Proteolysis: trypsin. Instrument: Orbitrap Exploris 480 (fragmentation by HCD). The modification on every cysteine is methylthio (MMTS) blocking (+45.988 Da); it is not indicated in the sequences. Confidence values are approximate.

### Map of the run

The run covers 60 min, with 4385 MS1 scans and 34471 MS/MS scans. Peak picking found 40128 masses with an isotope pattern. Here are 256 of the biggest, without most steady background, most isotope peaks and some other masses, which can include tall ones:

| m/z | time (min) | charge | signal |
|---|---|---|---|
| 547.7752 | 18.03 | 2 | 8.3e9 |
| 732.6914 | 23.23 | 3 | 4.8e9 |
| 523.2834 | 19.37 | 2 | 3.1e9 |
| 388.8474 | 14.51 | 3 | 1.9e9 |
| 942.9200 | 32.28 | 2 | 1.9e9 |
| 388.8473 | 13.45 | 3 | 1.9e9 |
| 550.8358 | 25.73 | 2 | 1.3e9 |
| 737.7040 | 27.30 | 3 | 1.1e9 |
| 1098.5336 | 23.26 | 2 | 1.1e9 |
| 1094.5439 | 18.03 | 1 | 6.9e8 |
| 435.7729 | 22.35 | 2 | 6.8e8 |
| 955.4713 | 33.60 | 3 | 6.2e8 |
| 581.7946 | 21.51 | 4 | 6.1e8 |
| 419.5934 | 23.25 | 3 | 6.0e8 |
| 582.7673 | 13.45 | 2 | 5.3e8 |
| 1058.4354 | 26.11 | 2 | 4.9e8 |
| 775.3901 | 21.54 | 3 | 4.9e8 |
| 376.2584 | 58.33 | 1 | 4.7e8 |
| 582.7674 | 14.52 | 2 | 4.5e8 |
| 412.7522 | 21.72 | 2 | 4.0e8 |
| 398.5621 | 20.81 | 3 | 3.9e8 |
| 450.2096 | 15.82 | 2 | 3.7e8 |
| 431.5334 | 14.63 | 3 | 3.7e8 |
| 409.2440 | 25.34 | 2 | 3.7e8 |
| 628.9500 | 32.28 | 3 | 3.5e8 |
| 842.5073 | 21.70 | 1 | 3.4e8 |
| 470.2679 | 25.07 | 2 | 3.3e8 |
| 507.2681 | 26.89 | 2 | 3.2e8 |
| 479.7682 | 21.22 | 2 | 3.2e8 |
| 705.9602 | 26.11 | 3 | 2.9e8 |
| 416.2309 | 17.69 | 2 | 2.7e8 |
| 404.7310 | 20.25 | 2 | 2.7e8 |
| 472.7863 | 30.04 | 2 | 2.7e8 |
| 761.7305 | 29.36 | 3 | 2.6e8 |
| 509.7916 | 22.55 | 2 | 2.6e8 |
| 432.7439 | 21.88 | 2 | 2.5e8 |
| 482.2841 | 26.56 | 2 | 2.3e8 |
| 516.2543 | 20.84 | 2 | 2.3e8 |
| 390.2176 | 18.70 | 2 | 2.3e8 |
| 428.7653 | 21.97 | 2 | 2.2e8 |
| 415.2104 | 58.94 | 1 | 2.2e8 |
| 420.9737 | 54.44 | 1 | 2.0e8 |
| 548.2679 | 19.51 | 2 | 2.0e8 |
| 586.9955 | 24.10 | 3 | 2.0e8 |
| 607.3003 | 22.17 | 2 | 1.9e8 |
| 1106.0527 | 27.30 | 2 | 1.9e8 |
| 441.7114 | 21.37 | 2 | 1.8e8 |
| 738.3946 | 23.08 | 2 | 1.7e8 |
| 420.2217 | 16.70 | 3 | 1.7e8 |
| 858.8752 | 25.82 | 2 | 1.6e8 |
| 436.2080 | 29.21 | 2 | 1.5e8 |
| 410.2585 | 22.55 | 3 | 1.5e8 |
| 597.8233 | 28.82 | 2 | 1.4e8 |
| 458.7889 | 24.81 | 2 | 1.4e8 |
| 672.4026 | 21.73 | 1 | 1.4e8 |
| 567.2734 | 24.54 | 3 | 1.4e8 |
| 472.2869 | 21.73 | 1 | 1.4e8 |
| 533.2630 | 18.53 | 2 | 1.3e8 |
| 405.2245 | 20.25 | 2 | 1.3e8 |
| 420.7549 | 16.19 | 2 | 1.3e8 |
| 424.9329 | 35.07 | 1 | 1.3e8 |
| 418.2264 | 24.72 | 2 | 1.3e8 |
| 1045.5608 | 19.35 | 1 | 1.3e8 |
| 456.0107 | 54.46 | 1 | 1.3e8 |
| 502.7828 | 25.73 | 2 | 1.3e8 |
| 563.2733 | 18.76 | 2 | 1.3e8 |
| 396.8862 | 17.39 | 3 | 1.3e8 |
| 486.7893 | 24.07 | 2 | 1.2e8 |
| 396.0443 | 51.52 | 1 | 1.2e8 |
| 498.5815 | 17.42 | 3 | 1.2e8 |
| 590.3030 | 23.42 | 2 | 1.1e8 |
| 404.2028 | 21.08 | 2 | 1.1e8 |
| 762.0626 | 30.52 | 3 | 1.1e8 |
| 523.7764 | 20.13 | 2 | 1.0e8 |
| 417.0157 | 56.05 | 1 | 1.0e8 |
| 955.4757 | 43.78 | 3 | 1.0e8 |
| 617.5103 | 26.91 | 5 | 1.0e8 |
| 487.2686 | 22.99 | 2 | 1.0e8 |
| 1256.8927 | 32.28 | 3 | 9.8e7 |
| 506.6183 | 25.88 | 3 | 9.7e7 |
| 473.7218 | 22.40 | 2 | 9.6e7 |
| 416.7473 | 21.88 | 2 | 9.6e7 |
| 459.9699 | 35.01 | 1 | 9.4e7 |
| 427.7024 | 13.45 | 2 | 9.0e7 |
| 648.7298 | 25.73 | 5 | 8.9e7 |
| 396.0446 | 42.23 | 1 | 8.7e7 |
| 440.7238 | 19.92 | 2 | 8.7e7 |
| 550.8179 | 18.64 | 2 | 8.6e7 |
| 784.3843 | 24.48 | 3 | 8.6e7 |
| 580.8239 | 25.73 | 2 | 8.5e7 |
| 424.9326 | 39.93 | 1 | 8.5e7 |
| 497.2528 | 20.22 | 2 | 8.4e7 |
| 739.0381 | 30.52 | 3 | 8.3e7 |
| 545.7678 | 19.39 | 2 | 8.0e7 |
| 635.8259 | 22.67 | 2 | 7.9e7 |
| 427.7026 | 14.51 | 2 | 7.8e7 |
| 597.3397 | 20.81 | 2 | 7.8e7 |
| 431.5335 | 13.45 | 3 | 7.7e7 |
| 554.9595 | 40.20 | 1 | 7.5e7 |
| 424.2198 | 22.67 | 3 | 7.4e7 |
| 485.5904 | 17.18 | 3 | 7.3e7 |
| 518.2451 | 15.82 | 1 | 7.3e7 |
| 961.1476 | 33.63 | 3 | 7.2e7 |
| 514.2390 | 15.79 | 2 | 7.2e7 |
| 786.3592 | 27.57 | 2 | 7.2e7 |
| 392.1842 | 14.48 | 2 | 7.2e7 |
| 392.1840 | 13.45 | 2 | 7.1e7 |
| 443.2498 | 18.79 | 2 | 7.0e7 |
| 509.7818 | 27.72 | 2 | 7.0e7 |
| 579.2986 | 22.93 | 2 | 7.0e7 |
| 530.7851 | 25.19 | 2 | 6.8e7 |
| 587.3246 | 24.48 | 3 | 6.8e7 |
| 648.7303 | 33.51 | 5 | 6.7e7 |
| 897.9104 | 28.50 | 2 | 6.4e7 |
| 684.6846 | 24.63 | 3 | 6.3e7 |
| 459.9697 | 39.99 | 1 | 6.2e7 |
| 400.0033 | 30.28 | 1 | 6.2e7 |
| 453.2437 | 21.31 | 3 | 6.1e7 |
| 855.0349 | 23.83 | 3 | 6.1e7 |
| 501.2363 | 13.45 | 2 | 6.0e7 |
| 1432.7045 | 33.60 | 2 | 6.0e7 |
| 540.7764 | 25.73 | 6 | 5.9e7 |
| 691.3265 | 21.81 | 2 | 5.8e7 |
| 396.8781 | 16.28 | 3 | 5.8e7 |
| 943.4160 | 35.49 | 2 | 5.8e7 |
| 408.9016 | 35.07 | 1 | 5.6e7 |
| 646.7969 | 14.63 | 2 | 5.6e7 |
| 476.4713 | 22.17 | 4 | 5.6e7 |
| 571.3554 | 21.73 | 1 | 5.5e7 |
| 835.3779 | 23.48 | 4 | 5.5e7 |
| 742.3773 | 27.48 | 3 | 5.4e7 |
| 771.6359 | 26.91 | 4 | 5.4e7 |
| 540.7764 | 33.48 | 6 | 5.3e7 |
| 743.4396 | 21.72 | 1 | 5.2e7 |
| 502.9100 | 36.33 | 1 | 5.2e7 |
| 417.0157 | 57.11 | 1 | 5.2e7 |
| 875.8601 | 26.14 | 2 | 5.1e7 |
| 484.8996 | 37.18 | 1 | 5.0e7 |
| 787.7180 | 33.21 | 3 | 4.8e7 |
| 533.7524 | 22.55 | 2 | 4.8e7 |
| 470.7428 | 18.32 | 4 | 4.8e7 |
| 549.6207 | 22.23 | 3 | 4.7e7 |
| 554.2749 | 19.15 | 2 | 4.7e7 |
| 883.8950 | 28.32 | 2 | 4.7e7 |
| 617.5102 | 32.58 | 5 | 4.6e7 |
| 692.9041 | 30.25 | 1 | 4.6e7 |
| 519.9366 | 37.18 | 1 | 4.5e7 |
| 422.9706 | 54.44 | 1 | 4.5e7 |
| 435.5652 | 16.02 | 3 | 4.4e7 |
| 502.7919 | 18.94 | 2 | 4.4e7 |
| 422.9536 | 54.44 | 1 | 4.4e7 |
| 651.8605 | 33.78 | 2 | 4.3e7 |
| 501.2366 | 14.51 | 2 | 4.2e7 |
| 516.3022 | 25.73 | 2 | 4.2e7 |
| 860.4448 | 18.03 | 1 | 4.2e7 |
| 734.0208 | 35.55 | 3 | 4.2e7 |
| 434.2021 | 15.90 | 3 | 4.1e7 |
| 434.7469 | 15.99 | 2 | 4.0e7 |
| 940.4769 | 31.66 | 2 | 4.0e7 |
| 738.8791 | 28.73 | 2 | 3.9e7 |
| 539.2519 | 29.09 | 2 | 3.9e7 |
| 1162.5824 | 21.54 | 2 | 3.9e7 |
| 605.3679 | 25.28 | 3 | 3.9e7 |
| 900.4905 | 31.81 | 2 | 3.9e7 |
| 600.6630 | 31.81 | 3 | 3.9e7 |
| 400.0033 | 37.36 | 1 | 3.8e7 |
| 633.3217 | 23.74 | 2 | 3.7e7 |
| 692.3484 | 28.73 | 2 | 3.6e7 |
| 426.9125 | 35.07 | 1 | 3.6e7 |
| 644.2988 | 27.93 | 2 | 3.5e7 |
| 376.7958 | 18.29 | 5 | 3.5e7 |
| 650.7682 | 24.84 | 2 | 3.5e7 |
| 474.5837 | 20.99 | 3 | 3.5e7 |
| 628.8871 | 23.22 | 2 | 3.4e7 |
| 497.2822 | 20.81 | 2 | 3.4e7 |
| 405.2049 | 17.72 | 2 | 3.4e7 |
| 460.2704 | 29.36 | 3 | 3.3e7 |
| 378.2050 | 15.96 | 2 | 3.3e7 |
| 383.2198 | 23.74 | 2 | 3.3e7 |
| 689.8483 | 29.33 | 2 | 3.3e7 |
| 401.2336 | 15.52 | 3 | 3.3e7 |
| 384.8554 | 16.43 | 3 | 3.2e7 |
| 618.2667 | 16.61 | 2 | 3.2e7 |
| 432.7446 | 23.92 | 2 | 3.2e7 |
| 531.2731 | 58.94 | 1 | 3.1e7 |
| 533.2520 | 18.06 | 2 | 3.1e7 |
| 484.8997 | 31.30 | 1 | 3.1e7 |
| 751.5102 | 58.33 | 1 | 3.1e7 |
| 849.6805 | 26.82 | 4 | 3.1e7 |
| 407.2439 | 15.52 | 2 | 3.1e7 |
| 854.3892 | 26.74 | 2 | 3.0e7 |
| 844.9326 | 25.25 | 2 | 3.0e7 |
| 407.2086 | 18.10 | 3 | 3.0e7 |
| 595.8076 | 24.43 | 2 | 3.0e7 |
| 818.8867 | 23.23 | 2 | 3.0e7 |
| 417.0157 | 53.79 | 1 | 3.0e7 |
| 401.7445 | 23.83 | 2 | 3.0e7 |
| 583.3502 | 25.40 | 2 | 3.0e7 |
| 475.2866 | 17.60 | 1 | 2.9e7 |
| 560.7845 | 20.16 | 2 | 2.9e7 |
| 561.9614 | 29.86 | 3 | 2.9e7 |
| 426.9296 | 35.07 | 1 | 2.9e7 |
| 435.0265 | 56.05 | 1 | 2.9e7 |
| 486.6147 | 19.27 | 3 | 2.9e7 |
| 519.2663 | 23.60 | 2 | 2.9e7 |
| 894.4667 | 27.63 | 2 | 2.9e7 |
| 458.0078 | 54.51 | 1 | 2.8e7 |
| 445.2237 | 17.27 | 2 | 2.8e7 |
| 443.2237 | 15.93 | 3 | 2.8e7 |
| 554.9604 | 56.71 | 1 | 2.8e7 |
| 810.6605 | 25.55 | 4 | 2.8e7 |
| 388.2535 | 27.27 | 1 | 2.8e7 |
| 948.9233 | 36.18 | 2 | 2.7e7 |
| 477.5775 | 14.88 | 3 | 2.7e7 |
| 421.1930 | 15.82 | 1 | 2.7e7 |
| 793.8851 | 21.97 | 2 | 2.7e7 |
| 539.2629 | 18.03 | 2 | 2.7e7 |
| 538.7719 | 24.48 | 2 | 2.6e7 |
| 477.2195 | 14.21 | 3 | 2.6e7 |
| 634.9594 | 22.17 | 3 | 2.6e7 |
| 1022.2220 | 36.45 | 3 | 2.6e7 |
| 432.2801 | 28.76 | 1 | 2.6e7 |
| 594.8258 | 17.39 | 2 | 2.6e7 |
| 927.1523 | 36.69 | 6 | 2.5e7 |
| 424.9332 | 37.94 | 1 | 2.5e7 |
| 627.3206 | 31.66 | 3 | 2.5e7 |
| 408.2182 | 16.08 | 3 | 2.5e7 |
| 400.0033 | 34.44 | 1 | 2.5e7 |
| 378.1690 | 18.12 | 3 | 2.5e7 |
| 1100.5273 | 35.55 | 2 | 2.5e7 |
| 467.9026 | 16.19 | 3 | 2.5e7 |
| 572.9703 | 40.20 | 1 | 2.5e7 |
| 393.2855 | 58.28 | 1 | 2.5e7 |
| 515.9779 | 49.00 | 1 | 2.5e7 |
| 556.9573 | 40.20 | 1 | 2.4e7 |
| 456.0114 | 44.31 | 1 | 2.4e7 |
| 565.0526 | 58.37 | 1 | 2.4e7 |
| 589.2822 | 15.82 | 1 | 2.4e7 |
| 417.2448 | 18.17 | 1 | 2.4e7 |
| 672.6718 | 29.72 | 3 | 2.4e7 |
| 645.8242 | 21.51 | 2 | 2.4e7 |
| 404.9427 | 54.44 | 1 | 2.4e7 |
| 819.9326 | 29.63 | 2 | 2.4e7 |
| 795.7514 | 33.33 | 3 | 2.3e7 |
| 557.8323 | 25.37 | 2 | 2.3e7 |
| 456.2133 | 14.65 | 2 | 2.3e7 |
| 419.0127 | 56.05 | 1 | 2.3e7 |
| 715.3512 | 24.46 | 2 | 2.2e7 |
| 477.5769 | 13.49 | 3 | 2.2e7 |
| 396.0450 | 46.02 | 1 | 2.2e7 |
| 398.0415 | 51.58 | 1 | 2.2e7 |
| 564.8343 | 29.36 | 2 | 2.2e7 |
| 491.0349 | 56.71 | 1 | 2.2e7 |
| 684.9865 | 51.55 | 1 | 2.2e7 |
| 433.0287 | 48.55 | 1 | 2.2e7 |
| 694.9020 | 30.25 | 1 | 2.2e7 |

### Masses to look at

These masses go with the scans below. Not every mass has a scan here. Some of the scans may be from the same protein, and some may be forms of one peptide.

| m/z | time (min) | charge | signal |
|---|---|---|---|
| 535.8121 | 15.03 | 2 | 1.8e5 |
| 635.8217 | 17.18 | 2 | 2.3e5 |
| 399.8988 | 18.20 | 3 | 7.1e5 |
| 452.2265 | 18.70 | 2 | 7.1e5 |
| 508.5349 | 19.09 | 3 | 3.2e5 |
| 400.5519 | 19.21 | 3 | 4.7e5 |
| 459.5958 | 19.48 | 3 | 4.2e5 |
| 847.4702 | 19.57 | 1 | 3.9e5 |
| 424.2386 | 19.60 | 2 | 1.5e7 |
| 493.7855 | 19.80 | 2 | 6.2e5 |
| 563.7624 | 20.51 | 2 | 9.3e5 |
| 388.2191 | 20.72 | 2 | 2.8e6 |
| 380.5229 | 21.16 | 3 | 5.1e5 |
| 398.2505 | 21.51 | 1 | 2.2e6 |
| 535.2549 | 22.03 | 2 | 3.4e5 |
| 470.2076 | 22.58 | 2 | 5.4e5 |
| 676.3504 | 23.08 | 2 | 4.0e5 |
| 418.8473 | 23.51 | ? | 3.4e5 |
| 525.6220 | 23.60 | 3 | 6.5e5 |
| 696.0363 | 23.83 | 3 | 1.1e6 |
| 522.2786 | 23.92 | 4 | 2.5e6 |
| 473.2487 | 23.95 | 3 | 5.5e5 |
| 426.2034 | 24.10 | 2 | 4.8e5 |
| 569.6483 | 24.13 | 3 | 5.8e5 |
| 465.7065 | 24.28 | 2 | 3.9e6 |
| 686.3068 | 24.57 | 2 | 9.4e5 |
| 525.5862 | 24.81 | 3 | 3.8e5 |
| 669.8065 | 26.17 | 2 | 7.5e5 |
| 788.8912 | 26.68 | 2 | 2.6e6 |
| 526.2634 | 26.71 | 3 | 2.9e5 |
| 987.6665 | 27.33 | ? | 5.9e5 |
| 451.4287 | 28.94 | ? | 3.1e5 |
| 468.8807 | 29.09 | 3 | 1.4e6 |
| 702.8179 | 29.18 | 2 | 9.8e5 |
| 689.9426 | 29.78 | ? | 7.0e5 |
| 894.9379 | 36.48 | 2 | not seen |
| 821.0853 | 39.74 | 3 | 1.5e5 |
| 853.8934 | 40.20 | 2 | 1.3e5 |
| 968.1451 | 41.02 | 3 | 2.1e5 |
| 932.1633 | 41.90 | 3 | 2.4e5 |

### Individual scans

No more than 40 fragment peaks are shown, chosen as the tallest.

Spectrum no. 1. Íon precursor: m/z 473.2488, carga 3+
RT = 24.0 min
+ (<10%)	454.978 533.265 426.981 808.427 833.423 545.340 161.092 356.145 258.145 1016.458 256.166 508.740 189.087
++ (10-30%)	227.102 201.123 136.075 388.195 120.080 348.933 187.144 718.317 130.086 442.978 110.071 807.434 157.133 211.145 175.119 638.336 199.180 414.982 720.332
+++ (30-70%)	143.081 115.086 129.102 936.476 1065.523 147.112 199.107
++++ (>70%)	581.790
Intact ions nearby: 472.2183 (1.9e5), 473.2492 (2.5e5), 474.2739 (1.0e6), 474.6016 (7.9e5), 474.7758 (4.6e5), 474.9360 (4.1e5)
Peptide: AALPEEFDRIEK
Match confidence: 0.99
Ions assigned:
| m/z | ion |
|---|---|
| 147.112 | y_1 |
| 545.340 | y_4 |
| 807.434 | y_6 |
| 936.476 | y_7 |
| 1065.523 | y_8 |
| 533.265 | y_8 2+ |
| 581.790 | y_9 2+ |
| 388.195 | y_9 3+ |
| 638.336 | y_10 2+ |
| 143.081 | b_2 |
| 256.166 | b_3 |
| 129.102 | y_1-H2O |
| 130.086 | y_1-NH3 |
| 258.145 | y_2-H2O |
| 115.086 | a_2 |
| 199.107 | PE-CO internal |
| 211.145 | LP internal |
| 227.102 | PE internal |
| 356.145 | PEE internal |
| 120.080 | imm. F |

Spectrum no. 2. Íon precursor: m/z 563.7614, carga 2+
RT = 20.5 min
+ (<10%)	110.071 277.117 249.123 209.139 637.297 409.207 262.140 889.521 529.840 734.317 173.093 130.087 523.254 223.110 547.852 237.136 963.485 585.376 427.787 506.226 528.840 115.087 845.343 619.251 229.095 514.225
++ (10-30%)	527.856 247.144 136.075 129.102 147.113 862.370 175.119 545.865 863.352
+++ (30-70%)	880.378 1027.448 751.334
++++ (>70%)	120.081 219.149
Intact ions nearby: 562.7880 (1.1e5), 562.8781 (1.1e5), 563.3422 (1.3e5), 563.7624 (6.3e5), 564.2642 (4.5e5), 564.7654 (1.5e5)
Peptide: VFENNNFDK
Match confidence: 0.99
Ions assigned:
| m/z | ion |
|---|---|
| 147.113 | y_1 |
| 262.140 | y_2 |
| 409.207 | y_3 |
| 523.254 | y_4 |
| 637.297 | y_5 |
| 751.334 | y_6 |
| 880.378 | y_7 |
| 1027.448 | y_8 |
| 514.225 | y_8 2+ |
| 247.144 | b_2 |
| 129.102 | y_1-H2O |
| 130.087 | y_1-NH3 |
| 506.226 | y_4-NH3 |
| 734.317 | y_6-NH3 |
| 862.370 | y_7-H2O |
| 863.352 | y_7-NH3 |
| 219.149 | a_2 |
| 229.095 | NN internal |
| 249.123 | FE-CO internal |
| 277.117 | FE internal |
| 120.081 | imm. F |

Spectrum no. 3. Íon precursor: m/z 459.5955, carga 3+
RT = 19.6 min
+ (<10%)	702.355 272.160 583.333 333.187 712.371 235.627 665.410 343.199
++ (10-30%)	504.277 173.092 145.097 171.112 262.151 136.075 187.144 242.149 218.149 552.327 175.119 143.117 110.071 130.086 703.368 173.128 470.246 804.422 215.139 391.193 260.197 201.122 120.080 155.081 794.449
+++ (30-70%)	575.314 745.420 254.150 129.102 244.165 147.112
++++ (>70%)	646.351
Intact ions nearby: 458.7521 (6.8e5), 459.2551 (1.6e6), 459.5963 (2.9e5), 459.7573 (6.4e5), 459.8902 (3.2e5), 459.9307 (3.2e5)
Peptide: RVGAPAIELHTGR
Match confidence: 0.99
Ions assigned:
| m/z | ion |
|---|---|
| 175.119 | y_1 |
| 333.187 | y_3 |
| 470.246 | y_4 |
| 235.627 | y_4 2+ |
| 583.333 | y_5 |
| 712.371 | y_6 |
| 552.327 | b_6 |
| 665.410 | b_7 |
| 794.449 | b_8 |
| 120.080 | b_2-NH3 2+ |
| 110.071 | imm. H |

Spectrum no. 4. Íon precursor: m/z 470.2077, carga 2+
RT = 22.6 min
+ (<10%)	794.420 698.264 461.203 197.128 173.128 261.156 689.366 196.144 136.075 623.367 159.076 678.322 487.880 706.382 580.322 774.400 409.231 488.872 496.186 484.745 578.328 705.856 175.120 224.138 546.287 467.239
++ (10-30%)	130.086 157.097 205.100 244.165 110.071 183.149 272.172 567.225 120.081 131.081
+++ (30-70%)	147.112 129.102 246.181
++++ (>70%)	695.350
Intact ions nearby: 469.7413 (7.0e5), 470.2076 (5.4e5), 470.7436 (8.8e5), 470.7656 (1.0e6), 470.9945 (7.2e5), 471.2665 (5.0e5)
Peptide: QLMAECAK
Match confidence: 0.99
Ions assigned:
| m/z | ion |
|---|---|
| 147.112 | y_1 |
| 496.186 | y_4 |
| 567.225 | y_5 |
| 698.264 | y_6 |
| 129.102 | y_1-H2O |
| 130.086 | y_1-NH3 |
| 224.138 | b_2-H2O |
| 461.203 | precursor-H2O 2+ |

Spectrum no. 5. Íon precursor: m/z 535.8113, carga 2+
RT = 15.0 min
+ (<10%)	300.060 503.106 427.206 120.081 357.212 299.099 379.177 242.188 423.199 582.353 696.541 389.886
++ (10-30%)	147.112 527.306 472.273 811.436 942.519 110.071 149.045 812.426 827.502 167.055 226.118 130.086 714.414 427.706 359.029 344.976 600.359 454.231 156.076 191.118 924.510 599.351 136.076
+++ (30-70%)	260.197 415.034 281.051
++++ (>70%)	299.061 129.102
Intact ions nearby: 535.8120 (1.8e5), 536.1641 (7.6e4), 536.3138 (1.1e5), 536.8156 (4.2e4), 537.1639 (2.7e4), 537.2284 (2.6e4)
Peptide: KDLNKPDLK
Match confidence: 0.99
Ions assigned:
| m/z | ion |
|---|---|
| 147.112 | y_1 |
| 260.197 | y_2 |
| 472.273 | y_4 |
| 714.414 | y_6 |
| 827.502 | y_7 |
| 942.519 | y_8 |
| 357.212 | b_3 |
| 599.351 | b_5 |
| 811.436 | b_7 |
| 924.510 | b_8 |
| 129.102 | y_1-H2O |
| 130.086 | y_1-NH3 |
| 242.188 | y_2-H2O |
| 582.353 | y_5-H2O |
| 226.118 | b_2-H2O |
| 454.231 | b_4-NH3 |
| 527.306 | precursor-NH3 2+ |

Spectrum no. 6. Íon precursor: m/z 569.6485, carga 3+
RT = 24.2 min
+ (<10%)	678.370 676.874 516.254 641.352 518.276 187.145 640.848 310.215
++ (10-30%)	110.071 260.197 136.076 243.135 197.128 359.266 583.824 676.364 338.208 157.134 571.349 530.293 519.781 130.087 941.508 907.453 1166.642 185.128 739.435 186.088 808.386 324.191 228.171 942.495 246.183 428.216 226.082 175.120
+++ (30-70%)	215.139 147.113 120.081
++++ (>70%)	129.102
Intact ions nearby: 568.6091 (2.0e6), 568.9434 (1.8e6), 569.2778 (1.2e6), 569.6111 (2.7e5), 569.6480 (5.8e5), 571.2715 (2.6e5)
Peptide: ELIANPSDKPAPDVKI
Match confidence: 0.99
Ions assigned:
| m/z | ion |
|---|---|
| 260.197 | y_2 |
| 359.266 | y_3 |
| 571.349 | y_5 |
| 739.435 | y_7 |
| 1166.642 | y_11 |
| 583.824 | y_11 2+ |
| 640.848 | y_12 2+ |
| 676.364 | y_13 2+ |
| 243.135 | b_2 |
| 338.208 | b_3-H2O |
| 215.139 | a_2 |
| 428.216 | PSDK internal |
| 641.352 | y_12 2+ isotope |

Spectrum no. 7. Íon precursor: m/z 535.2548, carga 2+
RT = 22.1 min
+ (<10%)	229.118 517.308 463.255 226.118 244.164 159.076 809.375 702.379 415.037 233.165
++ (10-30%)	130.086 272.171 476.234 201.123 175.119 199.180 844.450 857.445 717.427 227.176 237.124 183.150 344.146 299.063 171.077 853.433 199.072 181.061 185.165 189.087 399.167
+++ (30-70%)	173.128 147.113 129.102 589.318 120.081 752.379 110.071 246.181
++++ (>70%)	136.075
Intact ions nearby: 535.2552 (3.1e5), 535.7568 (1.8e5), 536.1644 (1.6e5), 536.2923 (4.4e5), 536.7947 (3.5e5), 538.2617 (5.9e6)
Peptide: DTTYLDDVK
Match confidence: 0.98
Ions assigned:
| m/z | ion |
|---|---|
| 147.113 | y_1 |
| 246.181 | y_2 |
| 476.234 | y_4 |
| 589.318 | y_5 |
| 752.379 | y_6 |
| 853.433 | y_7 |
| 129.102 | y_1-H2O |
| 130.086 | y_1-NH3 |
| 199.072 | b_2-H2O |
| 189.087 | a_2 |
| 344.146 | LDD internal |
| 136.075 | imm. Y |

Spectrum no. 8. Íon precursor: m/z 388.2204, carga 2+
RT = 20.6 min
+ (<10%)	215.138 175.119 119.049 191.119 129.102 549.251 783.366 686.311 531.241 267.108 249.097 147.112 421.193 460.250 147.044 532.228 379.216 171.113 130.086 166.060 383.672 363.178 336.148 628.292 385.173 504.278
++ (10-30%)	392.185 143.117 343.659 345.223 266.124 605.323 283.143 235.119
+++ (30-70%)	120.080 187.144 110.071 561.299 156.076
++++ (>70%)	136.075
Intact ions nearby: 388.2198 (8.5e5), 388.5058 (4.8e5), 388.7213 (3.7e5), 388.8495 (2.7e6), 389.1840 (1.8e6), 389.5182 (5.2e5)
Peptide: TLTDLGR
Match confidence: 0.65
Ions assigned:
| m/z | ion |
|---|---|
| 175.119 | y_1 |
| 345.223 | y_3 |
| 460.250 | y_4 |
| 561.299 | y_5 |
| 215.138 | b_2 |
| 187.144 | a_2 |
| 379.216 | precursor-H2O 2+ |

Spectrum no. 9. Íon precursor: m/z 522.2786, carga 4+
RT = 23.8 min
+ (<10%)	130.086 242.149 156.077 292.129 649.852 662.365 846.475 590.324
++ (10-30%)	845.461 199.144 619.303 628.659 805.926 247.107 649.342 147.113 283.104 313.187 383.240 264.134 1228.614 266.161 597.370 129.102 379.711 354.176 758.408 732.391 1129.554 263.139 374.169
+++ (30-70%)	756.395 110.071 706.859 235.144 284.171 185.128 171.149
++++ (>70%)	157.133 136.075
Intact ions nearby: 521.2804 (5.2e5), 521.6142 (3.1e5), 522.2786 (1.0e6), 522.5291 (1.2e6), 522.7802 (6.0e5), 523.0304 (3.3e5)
Peptide: ALQYVVDNDRDSLTIVHK
Match confidence: 0.99
Ions assigned:
| m/z | ion |
|---|---|
| 147.113 | y_1 |
| 284.171 | y_2 |
| 383.240 | y_3 |
| 597.370 | y_5 |
| 649.342 | y_11 2+ |
| 706.859 | y_12 2+ |
| 756.395 | y_13 2+ |
| 805.926 | y_14 2+ |
| 185.128 | b_2 |
| 313.187 | b_3 |
| 129.102 | y_1-H2O |
| 130.086 | y_1-NH3 |
| 266.161 | y_2-H2O |
| 157.133 | a_2 |
| 171.149 | VV-CO internal |
| 199.144 | VV internal |
| 235.144 | YV-CO internal |
| 242.149 | LQ internal |
| 263.139 | YV internal |
| 264.134 | QY-CO internal |
| 292.129 | QY internal |
| 110.071 | imm. H |
| 136.075 | imm. Y |

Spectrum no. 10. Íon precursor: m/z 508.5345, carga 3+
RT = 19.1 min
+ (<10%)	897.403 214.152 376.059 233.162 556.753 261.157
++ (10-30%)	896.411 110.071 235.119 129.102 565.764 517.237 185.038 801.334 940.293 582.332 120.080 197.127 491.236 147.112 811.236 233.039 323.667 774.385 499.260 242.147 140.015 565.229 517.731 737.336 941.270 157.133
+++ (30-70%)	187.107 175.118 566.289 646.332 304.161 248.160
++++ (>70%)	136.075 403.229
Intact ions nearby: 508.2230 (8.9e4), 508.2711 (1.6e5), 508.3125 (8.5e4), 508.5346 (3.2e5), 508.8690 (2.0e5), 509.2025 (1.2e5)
Peptide: ECDPHSNEYVER
Match confidence: 0.99
Ions assigned:
| m/z | ion |
|---|---|
| 175.118 | y_1 |
| 304.161 | y_2 |
| 403.229 | y_3 |
| 566.289 | y_4 |
| 896.411 | y_7 |
| 517.237 | y_8 2+ |
| 565.764 | y_9 2+ |
| 556.753 | y_9-H2O 2+ |
| 376.059 | b_3-H2O |
| 940.293 | b_8-H2O |
| 941.270 | b_8-NH3 |
| 235.119 | PH internal |
| 110.071 | imm. H |
| 136.075 | imm. Y |

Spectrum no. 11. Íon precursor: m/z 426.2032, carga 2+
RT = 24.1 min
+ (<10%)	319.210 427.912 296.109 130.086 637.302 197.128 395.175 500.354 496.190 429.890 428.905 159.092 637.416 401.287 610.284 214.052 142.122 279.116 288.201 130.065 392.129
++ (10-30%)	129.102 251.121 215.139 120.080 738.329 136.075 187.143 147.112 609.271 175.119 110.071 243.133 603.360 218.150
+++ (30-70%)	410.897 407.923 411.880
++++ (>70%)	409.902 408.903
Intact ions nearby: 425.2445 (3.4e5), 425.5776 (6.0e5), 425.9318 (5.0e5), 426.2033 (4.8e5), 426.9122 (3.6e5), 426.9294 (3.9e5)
Peptide: IELCEAK
Match confidence: 0.90
Ions assigned:
| m/z | ion |
|---|---|
| 147.112 | y_1 |
| 218.150 | y_2 |
| 496.190 | y_4 |
| 609.271 | y_5 |
| 738.329 | y_6 |
| 243.133 | b_2 |
| 129.102 | y_1-H2O |
| 130.086 | y_1-NH3 |
| 215.139 | a_2 |

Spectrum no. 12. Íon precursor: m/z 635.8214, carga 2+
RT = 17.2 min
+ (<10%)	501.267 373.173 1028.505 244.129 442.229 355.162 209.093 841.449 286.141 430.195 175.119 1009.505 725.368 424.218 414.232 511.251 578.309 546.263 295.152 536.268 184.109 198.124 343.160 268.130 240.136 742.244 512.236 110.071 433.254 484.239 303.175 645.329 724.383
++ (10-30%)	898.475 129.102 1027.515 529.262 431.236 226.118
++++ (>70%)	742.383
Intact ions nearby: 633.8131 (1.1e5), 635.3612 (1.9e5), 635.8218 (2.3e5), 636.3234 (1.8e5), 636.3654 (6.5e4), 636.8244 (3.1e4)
Peptide: DKEGVPVDQQR
Match confidence: 0.99
Ions assigned:
| m/z | ion |
|---|---|
| 175.119 | y_1 |
| 303.175 | y_2 |
| 431.236 | y_3 |
| 546.263 | y_4 |
| 645.329 | y_5 |
| 742.383 | y_6 |
| 841.449 | y_7 |
| 898.475 | y_8 |
| 1027.515 | y_9 |
| 578.309 | y_10 2+ |
| 244.129 | b_2 |
| 373.173 | b_3 |
| 430.195 | b_4 |
| 529.262 | b_5 |
| 1009.505 | y_9-H2O |
| 226.118 | b_2-H2O |
| 355.162 | b_3-H2O |
| 511.251 | b_5-H2O |
| 512.236 | b_5-NH3 |
| 501.267 | a_5 |
| 268.130 | EGV-H2O internal |
| 286.141 | EGV internal |
| 343.160 | VDQ internal |
| 414.232 | KEGV internal |

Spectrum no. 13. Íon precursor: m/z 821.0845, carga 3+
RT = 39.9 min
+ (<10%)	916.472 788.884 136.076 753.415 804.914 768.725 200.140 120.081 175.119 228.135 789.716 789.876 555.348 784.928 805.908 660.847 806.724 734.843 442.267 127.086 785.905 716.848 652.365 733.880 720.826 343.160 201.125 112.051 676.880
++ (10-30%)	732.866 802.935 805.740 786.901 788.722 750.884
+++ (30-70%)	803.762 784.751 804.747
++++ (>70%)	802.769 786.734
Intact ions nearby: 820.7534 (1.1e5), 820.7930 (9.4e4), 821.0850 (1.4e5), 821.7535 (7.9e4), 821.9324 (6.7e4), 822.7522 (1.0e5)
Peptide: ILTNILQSDVCADLYTTLYQK
Match confidence: 0.90
Ions assigned:
| m/z | ion |
|---|---|
| 652.365 | y_5 |
| 753.415 | y_6 |
| 916.472 | y_7 |
| 789.876 | y_13 2+ |
| 442.267 | b_4 |
| 555.348 | b_5 |
| 136.076 | imm. Y |

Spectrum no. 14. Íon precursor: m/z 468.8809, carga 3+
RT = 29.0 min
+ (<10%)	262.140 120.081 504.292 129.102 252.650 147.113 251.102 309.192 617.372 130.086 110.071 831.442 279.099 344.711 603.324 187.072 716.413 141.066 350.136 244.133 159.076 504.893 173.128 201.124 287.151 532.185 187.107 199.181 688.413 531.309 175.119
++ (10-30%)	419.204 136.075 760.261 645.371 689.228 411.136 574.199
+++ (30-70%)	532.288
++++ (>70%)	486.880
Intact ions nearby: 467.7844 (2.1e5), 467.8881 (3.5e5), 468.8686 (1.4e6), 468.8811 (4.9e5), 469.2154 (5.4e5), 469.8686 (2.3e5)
Peptide: FRDILADYCDK
Match confidence: 0.99
Ions assigned:
| m/z | ion |
|---|---|
| 147.113 | y_1 |
| 262.140 | y_2 |
| 411.136 | y_3 |
| 574.199 | y_4 |
| 689.228 | y_5 |
| 760.261 | y_6 |
| 419.204 | b_3 |
| 532.288 | b_4 |
| 645.371 | b_5 |
| 716.413 | b_6 |
| 831.442 | b_7 |
| 129.102 | y_1-H2O |
| 130.086 | y_1-NH3 |
| 287.151 | b_2-NH3 |
| 504.292 | a_4 |
| 688.413 | a_6 |
| 159.076 | AD-CO internal |
| 187.072 | AD internal |
| 251.102 | DY-CO internal |
| 279.099 | DY internal |
| 350.136 | ADY internal |
| 120.081 | imm. F |
| 136.075 | imm. Y |

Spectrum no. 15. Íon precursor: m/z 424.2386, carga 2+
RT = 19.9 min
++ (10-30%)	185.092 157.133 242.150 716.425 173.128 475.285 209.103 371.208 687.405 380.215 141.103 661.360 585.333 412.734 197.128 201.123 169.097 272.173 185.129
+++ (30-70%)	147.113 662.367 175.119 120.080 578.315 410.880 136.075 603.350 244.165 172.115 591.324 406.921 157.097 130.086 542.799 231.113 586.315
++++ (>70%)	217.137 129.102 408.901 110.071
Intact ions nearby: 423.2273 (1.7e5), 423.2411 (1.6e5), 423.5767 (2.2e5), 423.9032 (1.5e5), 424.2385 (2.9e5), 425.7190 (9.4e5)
Peptide: MLQIQSK
Match confidence: 0.95
Ions assigned:
| m/z | ion |
|---|---|
| 147.113 | y_1 |
| 475.285 | y_4 |
| 603.350 | y_5 |
| 716.425 | y_6 |
| 129.102 | y_1-H2O |
| 130.086 | y_1-NH3 |
| 585.333 | y_5-H2O |
| 586.315 | y_5-NH3 |
| 217.137 | a_2 |

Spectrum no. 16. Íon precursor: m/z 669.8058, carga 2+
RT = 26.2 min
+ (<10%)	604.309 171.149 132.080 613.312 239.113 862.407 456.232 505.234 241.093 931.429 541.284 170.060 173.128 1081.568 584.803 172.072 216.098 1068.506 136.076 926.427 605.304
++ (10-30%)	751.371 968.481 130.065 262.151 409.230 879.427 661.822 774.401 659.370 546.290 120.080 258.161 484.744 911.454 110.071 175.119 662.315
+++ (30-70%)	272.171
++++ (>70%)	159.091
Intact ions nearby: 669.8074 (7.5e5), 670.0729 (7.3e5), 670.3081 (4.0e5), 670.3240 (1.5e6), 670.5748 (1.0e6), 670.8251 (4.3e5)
Peptide: GDTWQFVQDSR
Match confidence: 0.99
Ions assigned:
| m/z | ion |
|---|---|
| 175.119 | y_1 |
| 262.151 | y_2 |
| 505.234 | y_4 |
| 604.309 | y_5 |
| 751.371 | y_6 |
| 879.427 | y_7 |
| 862.407 | y_7-NH3 |
| 120.080 | imm. F |
| 159.091 | imm. W |

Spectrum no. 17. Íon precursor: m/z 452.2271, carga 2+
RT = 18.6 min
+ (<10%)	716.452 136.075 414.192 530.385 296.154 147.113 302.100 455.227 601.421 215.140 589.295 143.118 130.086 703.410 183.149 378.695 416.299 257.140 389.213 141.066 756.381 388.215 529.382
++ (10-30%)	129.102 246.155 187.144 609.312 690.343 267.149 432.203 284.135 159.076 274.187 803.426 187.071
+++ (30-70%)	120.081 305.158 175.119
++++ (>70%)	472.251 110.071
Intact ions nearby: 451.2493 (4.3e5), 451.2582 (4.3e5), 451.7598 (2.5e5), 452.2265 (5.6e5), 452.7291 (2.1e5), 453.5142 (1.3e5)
Peptide: FFHPEAR
Match confidence: 0.98
Ions assigned:
| m/z | ion |
|---|---|
| 175.119 | y_1 |
| 246.155 | y_2 |
| 472.251 | y_4 |
| 609.312 | y_5 |
| 305.158 | y_5 2+ |
| 756.381 | y_6 |
| 378.695 | y_6 2+ |
| 432.203 | b_3 |
| 455.227 | y_4-NH3 |
| 296.154 | y_5-H2O 2+ |
| 414.192 | b_3-H2O |
| 267.149 | a_2 |
| 110.071 | imm. H |
| 120.081 | imm. F |

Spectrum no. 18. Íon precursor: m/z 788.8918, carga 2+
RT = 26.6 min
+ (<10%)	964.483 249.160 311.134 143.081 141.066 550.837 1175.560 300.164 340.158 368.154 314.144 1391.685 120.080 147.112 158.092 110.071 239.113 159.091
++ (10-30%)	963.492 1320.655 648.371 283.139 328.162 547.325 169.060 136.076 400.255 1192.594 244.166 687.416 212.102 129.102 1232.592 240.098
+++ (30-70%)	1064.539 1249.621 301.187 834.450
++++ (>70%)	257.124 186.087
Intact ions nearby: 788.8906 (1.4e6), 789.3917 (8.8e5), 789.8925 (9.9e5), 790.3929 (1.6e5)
Peptide: ANAAGQTEWTFVGPK
Match confidence: 0.99
Ions assigned:
| m/z | ion |
|---|---|
| 147.112 | y_1 |
| 244.166 | y_2 |
| 301.187 | y_3 |
| 400.255 | y_4 |
| 547.325 | y_5 |
| 648.371 | y_6 |
| 834.450 | y_7 |
| 963.492 | y_8 |
| 1064.539 | y_9 |
| 1192.594 | y_10 |
| 1249.621 | y_11 |
| 1320.655 | y_12 |
| 1391.685 | y_13 |
| 186.087 | b_2 |
| 257.124 | b_3 |
| 328.162 | b_4 |
| 129.102 | y_1-H2O |
| 1232.592 | y_11-NH3 |
| 169.060 | b_2-NH3 |
| 239.113 | b_3-H2O |
| 240.098 | b_3-NH3 |
| 311.134 | b_4-NH3 |
| 368.154 | b_5-NH3 |
| 158.092 | a_2 |
| 300.164 | a_4 |
| 143.081 | AA internal |
| 314.144 | NAAG internal |
| 120.080 | imm. F |
| 159.091 | imm. W |

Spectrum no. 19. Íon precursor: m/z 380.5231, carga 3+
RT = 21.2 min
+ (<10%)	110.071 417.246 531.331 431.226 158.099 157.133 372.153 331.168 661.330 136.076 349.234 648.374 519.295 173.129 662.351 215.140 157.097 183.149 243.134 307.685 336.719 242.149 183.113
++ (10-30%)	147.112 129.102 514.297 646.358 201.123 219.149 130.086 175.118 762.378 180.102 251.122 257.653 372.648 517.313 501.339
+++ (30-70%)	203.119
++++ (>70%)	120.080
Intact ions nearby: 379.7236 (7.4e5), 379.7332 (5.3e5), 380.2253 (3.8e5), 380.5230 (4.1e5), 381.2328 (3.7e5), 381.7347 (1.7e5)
Peptide: FMVTHETFK
Match confidence: 0.99
Ions assigned:
| m/z | ion |
|---|---|
| 147.112 | y_1 |
| 661.330 | y_5 |
| 331.168 | y_5 2+ |
| 762.378 | y_6 |
| 431.226 | y_7 2+ |
| 129.102 | y_1-H2O |
| 130.086 | y_1-NH3 |
| 251.122 | a_2 |
| 110.071 | imm. H |
| 120.080 | imm. F |

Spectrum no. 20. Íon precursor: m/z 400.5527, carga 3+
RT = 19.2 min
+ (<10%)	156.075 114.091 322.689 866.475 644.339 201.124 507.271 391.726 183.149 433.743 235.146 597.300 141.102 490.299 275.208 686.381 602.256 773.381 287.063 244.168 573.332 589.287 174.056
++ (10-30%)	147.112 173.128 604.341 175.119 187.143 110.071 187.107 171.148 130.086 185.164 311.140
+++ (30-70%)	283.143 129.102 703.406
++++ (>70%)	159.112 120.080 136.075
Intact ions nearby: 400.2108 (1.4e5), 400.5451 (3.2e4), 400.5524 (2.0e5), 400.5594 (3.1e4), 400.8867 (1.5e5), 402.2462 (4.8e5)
Peptide: SVFYVNTNKK
Match confidence: 0.99
Ions assigned:
| m/z | ion |
|---|---|
| 147.112 | y_1 |
| 275.208 | y_2 |
| 490.299 | y_4 |
| 604.341 | y_5 |
| 703.406 | y_6 |
| 866.475 | y_7 |
| 433.743 | y_7 2+ |
| 507.271 | y_8 2+ |
| 187.107 | b_2 |
| 129.102 | y_1-H2O |
| 130.086 | y_1-NH3 |
| 686.381 | y_6-NH3 |
| 159.112 | a_2 |
| 283.143 | FY-CO internal |
| 311.140 | FY internal |
| 120.080 | imm. F |
| 136.075 | imm. Y |

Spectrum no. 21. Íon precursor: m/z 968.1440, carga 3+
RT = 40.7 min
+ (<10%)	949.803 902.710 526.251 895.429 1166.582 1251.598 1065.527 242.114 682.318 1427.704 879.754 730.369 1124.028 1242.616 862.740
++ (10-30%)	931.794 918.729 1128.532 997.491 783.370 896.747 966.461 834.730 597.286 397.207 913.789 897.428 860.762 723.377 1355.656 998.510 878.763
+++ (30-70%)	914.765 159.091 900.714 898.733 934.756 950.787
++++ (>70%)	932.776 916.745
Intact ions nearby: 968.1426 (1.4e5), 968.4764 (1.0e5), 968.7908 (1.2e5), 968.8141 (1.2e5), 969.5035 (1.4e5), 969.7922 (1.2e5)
Peptide: TTGVSGNLSSVGSDTLANLMTLW[Oxidation]AE[Methyl]GYK
Match confidence: 0.40
Ions assigned:
| m/z | ion |
|---|---|
| 783.370 | y_6 |
| 997.491 | y_8 |
| 1128.532 | y_9 |
| 1355.656 | y_11 |
| 730.369 | b_8 |
| 242.114 | b_3-H2O |
| 159.091 | imm. W |

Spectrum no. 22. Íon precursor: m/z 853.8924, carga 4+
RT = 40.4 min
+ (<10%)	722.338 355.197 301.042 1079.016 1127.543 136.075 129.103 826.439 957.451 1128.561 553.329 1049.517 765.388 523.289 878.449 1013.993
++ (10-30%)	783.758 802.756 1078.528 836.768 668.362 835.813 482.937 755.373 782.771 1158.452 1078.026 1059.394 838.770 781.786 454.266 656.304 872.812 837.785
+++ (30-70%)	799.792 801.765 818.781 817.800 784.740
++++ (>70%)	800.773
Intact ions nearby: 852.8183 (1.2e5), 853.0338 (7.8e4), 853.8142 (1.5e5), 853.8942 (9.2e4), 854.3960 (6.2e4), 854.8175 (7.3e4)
Peptide: DAHPMAVMCGVVGALSAFYHDSLDINNPQHR isolated at M+1
Match confidence: 0.90
Ions assigned:
| m/z | ion |
|---|---|
| 765.388 | y_6 |
| 878.449 | y_7 |
| 957.451 | y_16 2+ |
| 1013.993 | y_17 2+ |
| 1049.517 | y_18 2+ |
| 1078.026 | y_19 2+ |
| 1127.543 | y_20 2+ |
| 722.338 | b_7 |
| 1059.394 | b_10 |
| 1158.452 | b_11 |
| 136.075 | imm. Y |
| 1078.528 | y_19 2+ isotope |

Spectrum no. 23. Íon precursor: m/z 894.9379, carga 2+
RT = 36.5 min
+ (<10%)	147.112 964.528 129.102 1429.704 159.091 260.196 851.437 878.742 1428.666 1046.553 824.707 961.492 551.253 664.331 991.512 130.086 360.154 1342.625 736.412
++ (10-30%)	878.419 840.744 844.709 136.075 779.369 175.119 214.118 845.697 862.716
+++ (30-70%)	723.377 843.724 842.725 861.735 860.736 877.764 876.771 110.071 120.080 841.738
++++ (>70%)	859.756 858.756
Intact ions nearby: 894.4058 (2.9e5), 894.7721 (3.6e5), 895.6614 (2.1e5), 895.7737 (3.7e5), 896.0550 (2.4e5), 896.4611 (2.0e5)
Peptide: GGVFSDDFIDAYIELK
Match confidence: 0.90
Ions assigned:
| m/z | ion |
|---|---|
| 147.112 | y_1 |
| 260.196 | y_2 |
| 736.412 | y_6 |
| 851.437 | y_7 |
| 964.528 | y_8 |
| 1428.666 | y_12 |
| 214.118 | b_3 |
| 129.102 | y_1-H2O |
| 130.086 | y_1-NH3 |
| 779.369 | y_13-H2O 2+ |
| 120.080 | imm. F |
| 136.075 | imm. Y |

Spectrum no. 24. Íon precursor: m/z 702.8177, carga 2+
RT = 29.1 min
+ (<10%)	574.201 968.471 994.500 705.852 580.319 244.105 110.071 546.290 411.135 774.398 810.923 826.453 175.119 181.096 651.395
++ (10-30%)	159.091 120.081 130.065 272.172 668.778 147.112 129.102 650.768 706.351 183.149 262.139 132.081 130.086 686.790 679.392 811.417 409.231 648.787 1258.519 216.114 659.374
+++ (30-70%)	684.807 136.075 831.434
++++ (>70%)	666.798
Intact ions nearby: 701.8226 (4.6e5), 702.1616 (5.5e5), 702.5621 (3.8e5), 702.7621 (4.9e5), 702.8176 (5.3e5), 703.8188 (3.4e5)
Same neutral mass as scan 14, at another charge and at about the same time. The peaks in common include that scan's b_7, y_1, y_2, y_3 and y_4.
Peptide: FRDILADYCDK
Match confidence: 0.90
Ions assigned:
| m/z | ion |
|---|---|
| 147.112 | y_1 |
| 262.139 | y_2 |
| 411.135 | y_3 |
| 574.201 | y_4 |
| 831.434 | b_7 |
| 994.500 | b_8 |
| 1258.519 | b_10 |
| 129.102 | y_1-H2O |
| 130.086 | y_1-NH3 |
| 120.081 | imm. F |
| 136.075 | imm. Y |

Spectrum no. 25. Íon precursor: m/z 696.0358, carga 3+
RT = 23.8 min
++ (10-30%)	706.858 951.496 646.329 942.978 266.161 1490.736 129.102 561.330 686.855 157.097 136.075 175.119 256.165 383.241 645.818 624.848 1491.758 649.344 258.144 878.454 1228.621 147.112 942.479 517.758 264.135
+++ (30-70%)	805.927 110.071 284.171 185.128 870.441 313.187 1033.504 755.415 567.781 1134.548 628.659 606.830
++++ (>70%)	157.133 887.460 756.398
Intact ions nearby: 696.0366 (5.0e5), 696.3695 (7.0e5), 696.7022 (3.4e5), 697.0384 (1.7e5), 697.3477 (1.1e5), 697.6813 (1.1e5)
Same neutral mass as scan 9, in a different charge state and at about the same time. The peaks in common include that scan's b_3, y_1, y_2, y_3, y_11 2+, y_12 2+, y_13 2+ and y_14 2+.
Peptide: ALQYVVDNDRDSLTIVHK
Match confidence: 0.99
Ions assigned:
| m/z | ion |
|---|---|
| 147.112 | y_1 |
| 284.171 | y_2 |
| 383.241 | y_3 |
| 649.344 | y_11 2+ |
| 706.858 | y_12 2+ |
| 756.398 | y_13 2+ |
| 805.927 | y_14 2+ |
| 887.460 | y_15 2+ |
| 951.496 | y_16 2+ |
| 185.128 | b_2 |
| 313.187 | b_3 |
| 129.102 | y_1-H2O |
| 266.161 | y_2-H2O |
| 878.454 | y_15-H2O 2+ |
| 942.479 | y_16-H2O 2+ |
| 942.978 | y_16-NH3 2+ |
| 157.133 | a_2 |
| 110.071 | imm. H |
| 136.075 | imm. Y |

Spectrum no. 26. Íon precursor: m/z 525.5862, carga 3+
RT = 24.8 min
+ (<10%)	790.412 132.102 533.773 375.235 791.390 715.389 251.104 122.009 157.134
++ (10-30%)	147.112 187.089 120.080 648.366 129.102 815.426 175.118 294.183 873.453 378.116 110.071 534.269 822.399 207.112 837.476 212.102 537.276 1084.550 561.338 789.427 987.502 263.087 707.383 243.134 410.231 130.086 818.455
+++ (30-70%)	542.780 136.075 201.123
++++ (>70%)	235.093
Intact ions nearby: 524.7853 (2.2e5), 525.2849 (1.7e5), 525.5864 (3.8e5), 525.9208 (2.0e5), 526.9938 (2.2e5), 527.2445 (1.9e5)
Peptide: CIDLPNGTGQHVFK
Match confidence: 0.99
Ions assigned:
| m/z | ion |
|---|---|
| 147.112 | y_1 |
| 294.183 | y_2 |
| 715.389 | y_6 |
| 873.453 | y_8 |
| 987.502 | y_9 |
| 1084.550 | y_10 |
| 542.780 | y_10 2+ |
| 263.087 | b_2 |
| 378.116 | b_3 |
| 129.102 | y_1-H2O |
| 130.086 | y_1-NH3 |
| 533.773 | y_10-H2O 2+ |
| 534.269 | y_10-NH3 2+ |
| 122.009 | a_1 |
| 235.093 | a_2 |
| 212.102 | PN internal |
| 110.071 | imm. H |
| 120.080 | imm. F |

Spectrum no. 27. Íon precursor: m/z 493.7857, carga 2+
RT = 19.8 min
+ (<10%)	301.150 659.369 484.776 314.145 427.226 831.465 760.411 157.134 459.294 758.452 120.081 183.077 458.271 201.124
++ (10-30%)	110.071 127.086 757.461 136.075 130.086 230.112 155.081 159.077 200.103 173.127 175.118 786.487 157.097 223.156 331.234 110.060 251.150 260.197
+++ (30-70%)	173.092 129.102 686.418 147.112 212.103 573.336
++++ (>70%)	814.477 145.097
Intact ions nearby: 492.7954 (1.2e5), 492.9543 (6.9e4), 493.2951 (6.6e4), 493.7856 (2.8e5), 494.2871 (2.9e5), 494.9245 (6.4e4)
Peptide: ATGALNQALK
Match confidence: 0.99
Ions assigned:
| m/z | ion |
|---|---|
| 147.112 | y_1 |
| 260.197 | y_2 |
| 331.234 | y_3 |
| 459.294 | y_4 |
| 573.336 | y_5 |
| 686.418 | y_6 |
| 757.461 | y_7 |
| 814.477 | y_8 |
| 458.271 | y_9 2+ |
| 173.092 | b_2 |
| 230.112 | b_3 |
| 301.150 | b_4 |
| 129.102 | y_1-H2O |
| 130.086 | y_1-NH3 |
| 155.081 | b_2-H2O |
| 212.103 | b_3-H2O |
| 145.097 | a_2 |
| 484.776 | precursor-H2O 2+ |
| 159.077 | TG internal |
| 200.103 | QA internal |
| 314.145 | NQA internal |
| 427.226 | ALNQ internal |

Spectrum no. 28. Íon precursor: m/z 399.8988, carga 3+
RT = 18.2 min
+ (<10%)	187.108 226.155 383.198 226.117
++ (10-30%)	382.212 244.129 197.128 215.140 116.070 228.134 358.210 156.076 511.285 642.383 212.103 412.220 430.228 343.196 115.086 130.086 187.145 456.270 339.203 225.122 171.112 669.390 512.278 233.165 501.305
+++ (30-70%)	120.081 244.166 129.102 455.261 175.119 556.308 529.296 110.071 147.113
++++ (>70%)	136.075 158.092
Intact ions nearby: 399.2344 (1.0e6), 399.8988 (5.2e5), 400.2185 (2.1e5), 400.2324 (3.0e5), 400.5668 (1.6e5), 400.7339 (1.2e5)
Peptide: KDVSVITPNPK
Match confidence: 0.99
Ions assigned:
| m/z | ion |
|---|---|
| 147.113 | y_1 |
| 244.166 | y_2 |
| 358.210 | y_3 |
| 455.261 | y_4 |
| 228.134 | y_4 2+ |
| 556.308 | y_5 |
| 669.390 | y_6 |
| 244.129 | b_2 |
| 343.196 | b_3 |
| 430.228 | b_4 |
| 529.296 | b_5 |
| 642.383 | b_6 |
| 129.102 | y_1-H2O |
| 130.086 | y_1-NH3 |
| 226.155 | y_2-H2O |
| 226.117 | b_2-H2O |
| 412.220 | b_4-H2O |
| 511.285 | b_5-H2O |
| 501.305 | a_5 |
| 187.108 | VS internal |
| 187.145 | IT-CO internal |
| 197.128 | IT-H2O internal |
| 212.103 | PN internal |
| 215.140 | IT internal |

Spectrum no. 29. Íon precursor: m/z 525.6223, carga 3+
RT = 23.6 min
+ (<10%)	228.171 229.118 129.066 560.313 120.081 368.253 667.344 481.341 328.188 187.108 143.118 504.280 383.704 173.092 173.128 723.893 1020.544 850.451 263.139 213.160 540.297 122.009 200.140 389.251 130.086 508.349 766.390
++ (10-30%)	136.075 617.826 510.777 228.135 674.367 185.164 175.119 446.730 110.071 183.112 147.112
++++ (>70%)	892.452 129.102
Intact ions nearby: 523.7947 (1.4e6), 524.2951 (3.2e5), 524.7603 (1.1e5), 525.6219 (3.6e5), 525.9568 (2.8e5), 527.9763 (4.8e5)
Peptide: GAVIDVKPQYDITR
Match confidence: 0.99
Ions assigned:
| m/z | ion |
|---|---|
| 175.119 | y_1 |
| 389.251 | y_3 |
| 504.280 | y_4 |
| 667.344 | y_5 |
| 892.452 | y_7 |
| 446.730 | y_7 2+ |
| 1020.544 | y_8 |
| 510.777 | y_8 2+ |
| 560.313 | y_9 2+ |
| 617.826 | y_10 2+ |
| 674.367 | y_11 2+ |
| 129.066 | b_2 |
| 228.135 | b_3 |
| 200.140 | a_3 |
| 185.164 | VI-CO internal |
| 213.160 | VI internal |
| 228.171 | VK internal |
| 229.118 | ID internal |
| 328.188 | VID internal |
| 136.075 | imm. Y |

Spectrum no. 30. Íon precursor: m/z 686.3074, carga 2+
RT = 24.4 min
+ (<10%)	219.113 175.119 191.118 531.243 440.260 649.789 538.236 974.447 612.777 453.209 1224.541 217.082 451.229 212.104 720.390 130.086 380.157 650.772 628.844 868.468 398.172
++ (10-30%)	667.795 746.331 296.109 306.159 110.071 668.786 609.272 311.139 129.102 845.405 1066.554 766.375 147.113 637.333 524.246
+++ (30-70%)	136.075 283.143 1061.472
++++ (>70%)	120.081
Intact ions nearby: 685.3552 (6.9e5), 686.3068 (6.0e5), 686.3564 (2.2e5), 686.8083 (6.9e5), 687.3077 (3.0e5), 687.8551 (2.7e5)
Peptide: FYSEVHALECK
Match confidence: 0.99
Ions assigned:
| m/z | ion |
|---|---|
| 147.113 | y_1 |
| 296.109 | y_2 |
| 538.236 | y_4 |
| 609.272 | y_5 |
| 746.331 | y_6 |
| 845.405 | y_7 |
| 974.447 | y_8 |
| 1061.472 | y_9 |
| 531.243 | y_9 2+ |
| 1224.541 | y_10 |
| 612.777 | y_10 2+ |
| 311.139 | b_2 |
| 398.172 | b_3 |
| 129.102 | y_1-H2O |
| 130.086 | y_1-NH3 |
| 380.157 | b_3-H2O |
| 283.143 | a_2 |
| 217.082 | SE internal |
| 451.229 | HALE internal |
| 453.209 | SEVH internal |
| 110.071 | imm. H |
| 120.081 | imm. F |
| 136.075 | imm. Y |

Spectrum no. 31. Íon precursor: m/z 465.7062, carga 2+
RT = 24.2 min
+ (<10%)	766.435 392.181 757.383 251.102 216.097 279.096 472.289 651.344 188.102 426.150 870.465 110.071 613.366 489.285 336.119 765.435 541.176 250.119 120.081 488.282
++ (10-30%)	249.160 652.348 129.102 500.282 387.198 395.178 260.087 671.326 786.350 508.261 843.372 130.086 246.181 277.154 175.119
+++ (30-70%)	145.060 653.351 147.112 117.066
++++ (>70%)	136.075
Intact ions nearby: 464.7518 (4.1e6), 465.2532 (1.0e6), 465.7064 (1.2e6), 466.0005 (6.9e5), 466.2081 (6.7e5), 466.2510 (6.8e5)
Peptide: SGDYLCVK
Match confidence: 0.99
Ions assigned:
| m/z | ion |
|---|---|
| 147.112 | y_1 |
| 246.181 | y_2 |
| 395.178 | y_3 |
| 508.261 | y_4 |
| 671.326 | y_5 |
| 786.350 | y_6 |
| 843.372 | y_7 |
| 145.060 | b_2 |
| 260.087 | b_3 |
| 129.102 | y_1-H2O |
| 130.086 | y_1-NH3 |
| 117.066 | a_2 |
| 249.160 | YL-CO internal |
| 251.102 | DY-CO internal |
| 277.154 | YL internal |
| 279.096 | DY internal |
| 336.119 | GDY internal |
| 392.181 | DYL internal |
| 426.150 | YLC internal |
| 541.176 | DYLC internal |
| 136.075 | imm. Y |
Likely interfering peptide: RTEIITNYLSDHSAIK [z=4] - b_3 387.198, b_4 500.282, b_5 613.366, y_7 757.383, y_8 870.465

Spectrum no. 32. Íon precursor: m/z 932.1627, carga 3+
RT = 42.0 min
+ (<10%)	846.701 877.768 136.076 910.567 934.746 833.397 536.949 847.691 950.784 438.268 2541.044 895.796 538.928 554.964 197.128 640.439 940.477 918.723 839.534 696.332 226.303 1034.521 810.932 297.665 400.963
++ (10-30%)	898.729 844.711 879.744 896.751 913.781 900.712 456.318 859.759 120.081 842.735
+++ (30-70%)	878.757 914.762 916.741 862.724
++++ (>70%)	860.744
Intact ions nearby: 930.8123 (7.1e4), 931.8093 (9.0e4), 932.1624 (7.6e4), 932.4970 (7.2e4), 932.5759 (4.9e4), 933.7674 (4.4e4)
Peptide: AGLTISDIDFFELNEAFAAQALPVLK isolated at M+1
Match confidence: 0.60
Ions assigned:
| m/z | ion |
|---|---|
| 456.318 | y_4 |
| 640.439 | y_6 |
| 839.534 | y_8 |
| 910.567 | y_9 |
| 438.268 | b_5-H2O |
| 120.081 | imm. F |

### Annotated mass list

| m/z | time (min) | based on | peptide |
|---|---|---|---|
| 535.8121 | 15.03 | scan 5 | KDLNKPDLK |
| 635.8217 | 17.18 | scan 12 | DKEGVPVDQQR |
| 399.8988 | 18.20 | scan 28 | KDVSVITPNPK |
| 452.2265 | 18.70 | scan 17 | FFHPEAR |
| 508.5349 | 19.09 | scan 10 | ECDPHSNEYVER |
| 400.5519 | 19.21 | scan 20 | SVFYVNTNKK |
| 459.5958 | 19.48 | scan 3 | RVGAPAIELHTGR |
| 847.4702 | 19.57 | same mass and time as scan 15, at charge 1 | MLQIQSK |
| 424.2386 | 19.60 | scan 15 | MLQIQSK |
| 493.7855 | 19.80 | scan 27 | ATGALNQALK |
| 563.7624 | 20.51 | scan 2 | VFENNNFDK |
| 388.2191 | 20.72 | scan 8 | TLTDLGR (uncertain) |
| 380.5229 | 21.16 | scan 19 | FMVTHETFK |
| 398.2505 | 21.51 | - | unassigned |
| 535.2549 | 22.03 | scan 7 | DTTYLDDVK |
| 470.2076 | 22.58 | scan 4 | QLMAECAK |
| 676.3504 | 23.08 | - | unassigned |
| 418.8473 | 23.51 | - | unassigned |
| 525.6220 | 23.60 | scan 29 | GAVIDVKPQYDITR |
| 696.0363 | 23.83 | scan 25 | ALQYVVDNDRDSLTIVHK |
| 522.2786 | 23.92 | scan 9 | ALQYVVDNDRDSLTIVHK |
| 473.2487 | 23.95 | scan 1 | AALPEEFDRIEK |
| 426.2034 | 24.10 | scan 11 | IELCEAK |
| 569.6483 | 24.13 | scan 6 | ELIANPSDKPAPDVKI |
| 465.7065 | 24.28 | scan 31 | SGDYLCVK |
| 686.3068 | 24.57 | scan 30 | FYSEVHALECK |
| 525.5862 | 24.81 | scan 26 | CIDLPNGTGQHVFK |
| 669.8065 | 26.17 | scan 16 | GDTWQFVQDSR |
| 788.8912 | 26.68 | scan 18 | ANAAGQTEWTFVGPK |
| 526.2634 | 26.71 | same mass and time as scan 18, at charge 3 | ANAAGQTEWTFVGPK |
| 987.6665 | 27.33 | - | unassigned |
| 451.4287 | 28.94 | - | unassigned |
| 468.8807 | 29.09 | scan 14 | FRDILADYCDK |
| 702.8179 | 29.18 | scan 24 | FRDILADYCDK |
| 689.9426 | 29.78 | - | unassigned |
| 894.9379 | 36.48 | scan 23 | GGVFSDDFIDAYIELK |
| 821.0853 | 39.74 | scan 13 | ILTNILQSDVCADLYTTLYQK |
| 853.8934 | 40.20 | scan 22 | DAHPMAVMCGVVGALSAFYHDSLDINNPQHR isolated at M+1 |
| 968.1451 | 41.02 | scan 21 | TTGVSGNLSSVGSDTLANLMTLW[Oxidation]AE[Methyl]GYK (only a guess) |
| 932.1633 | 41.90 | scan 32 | AGLTISDIDFFELNEAFAAQALPVLK isolated at M+1 (uncertain) |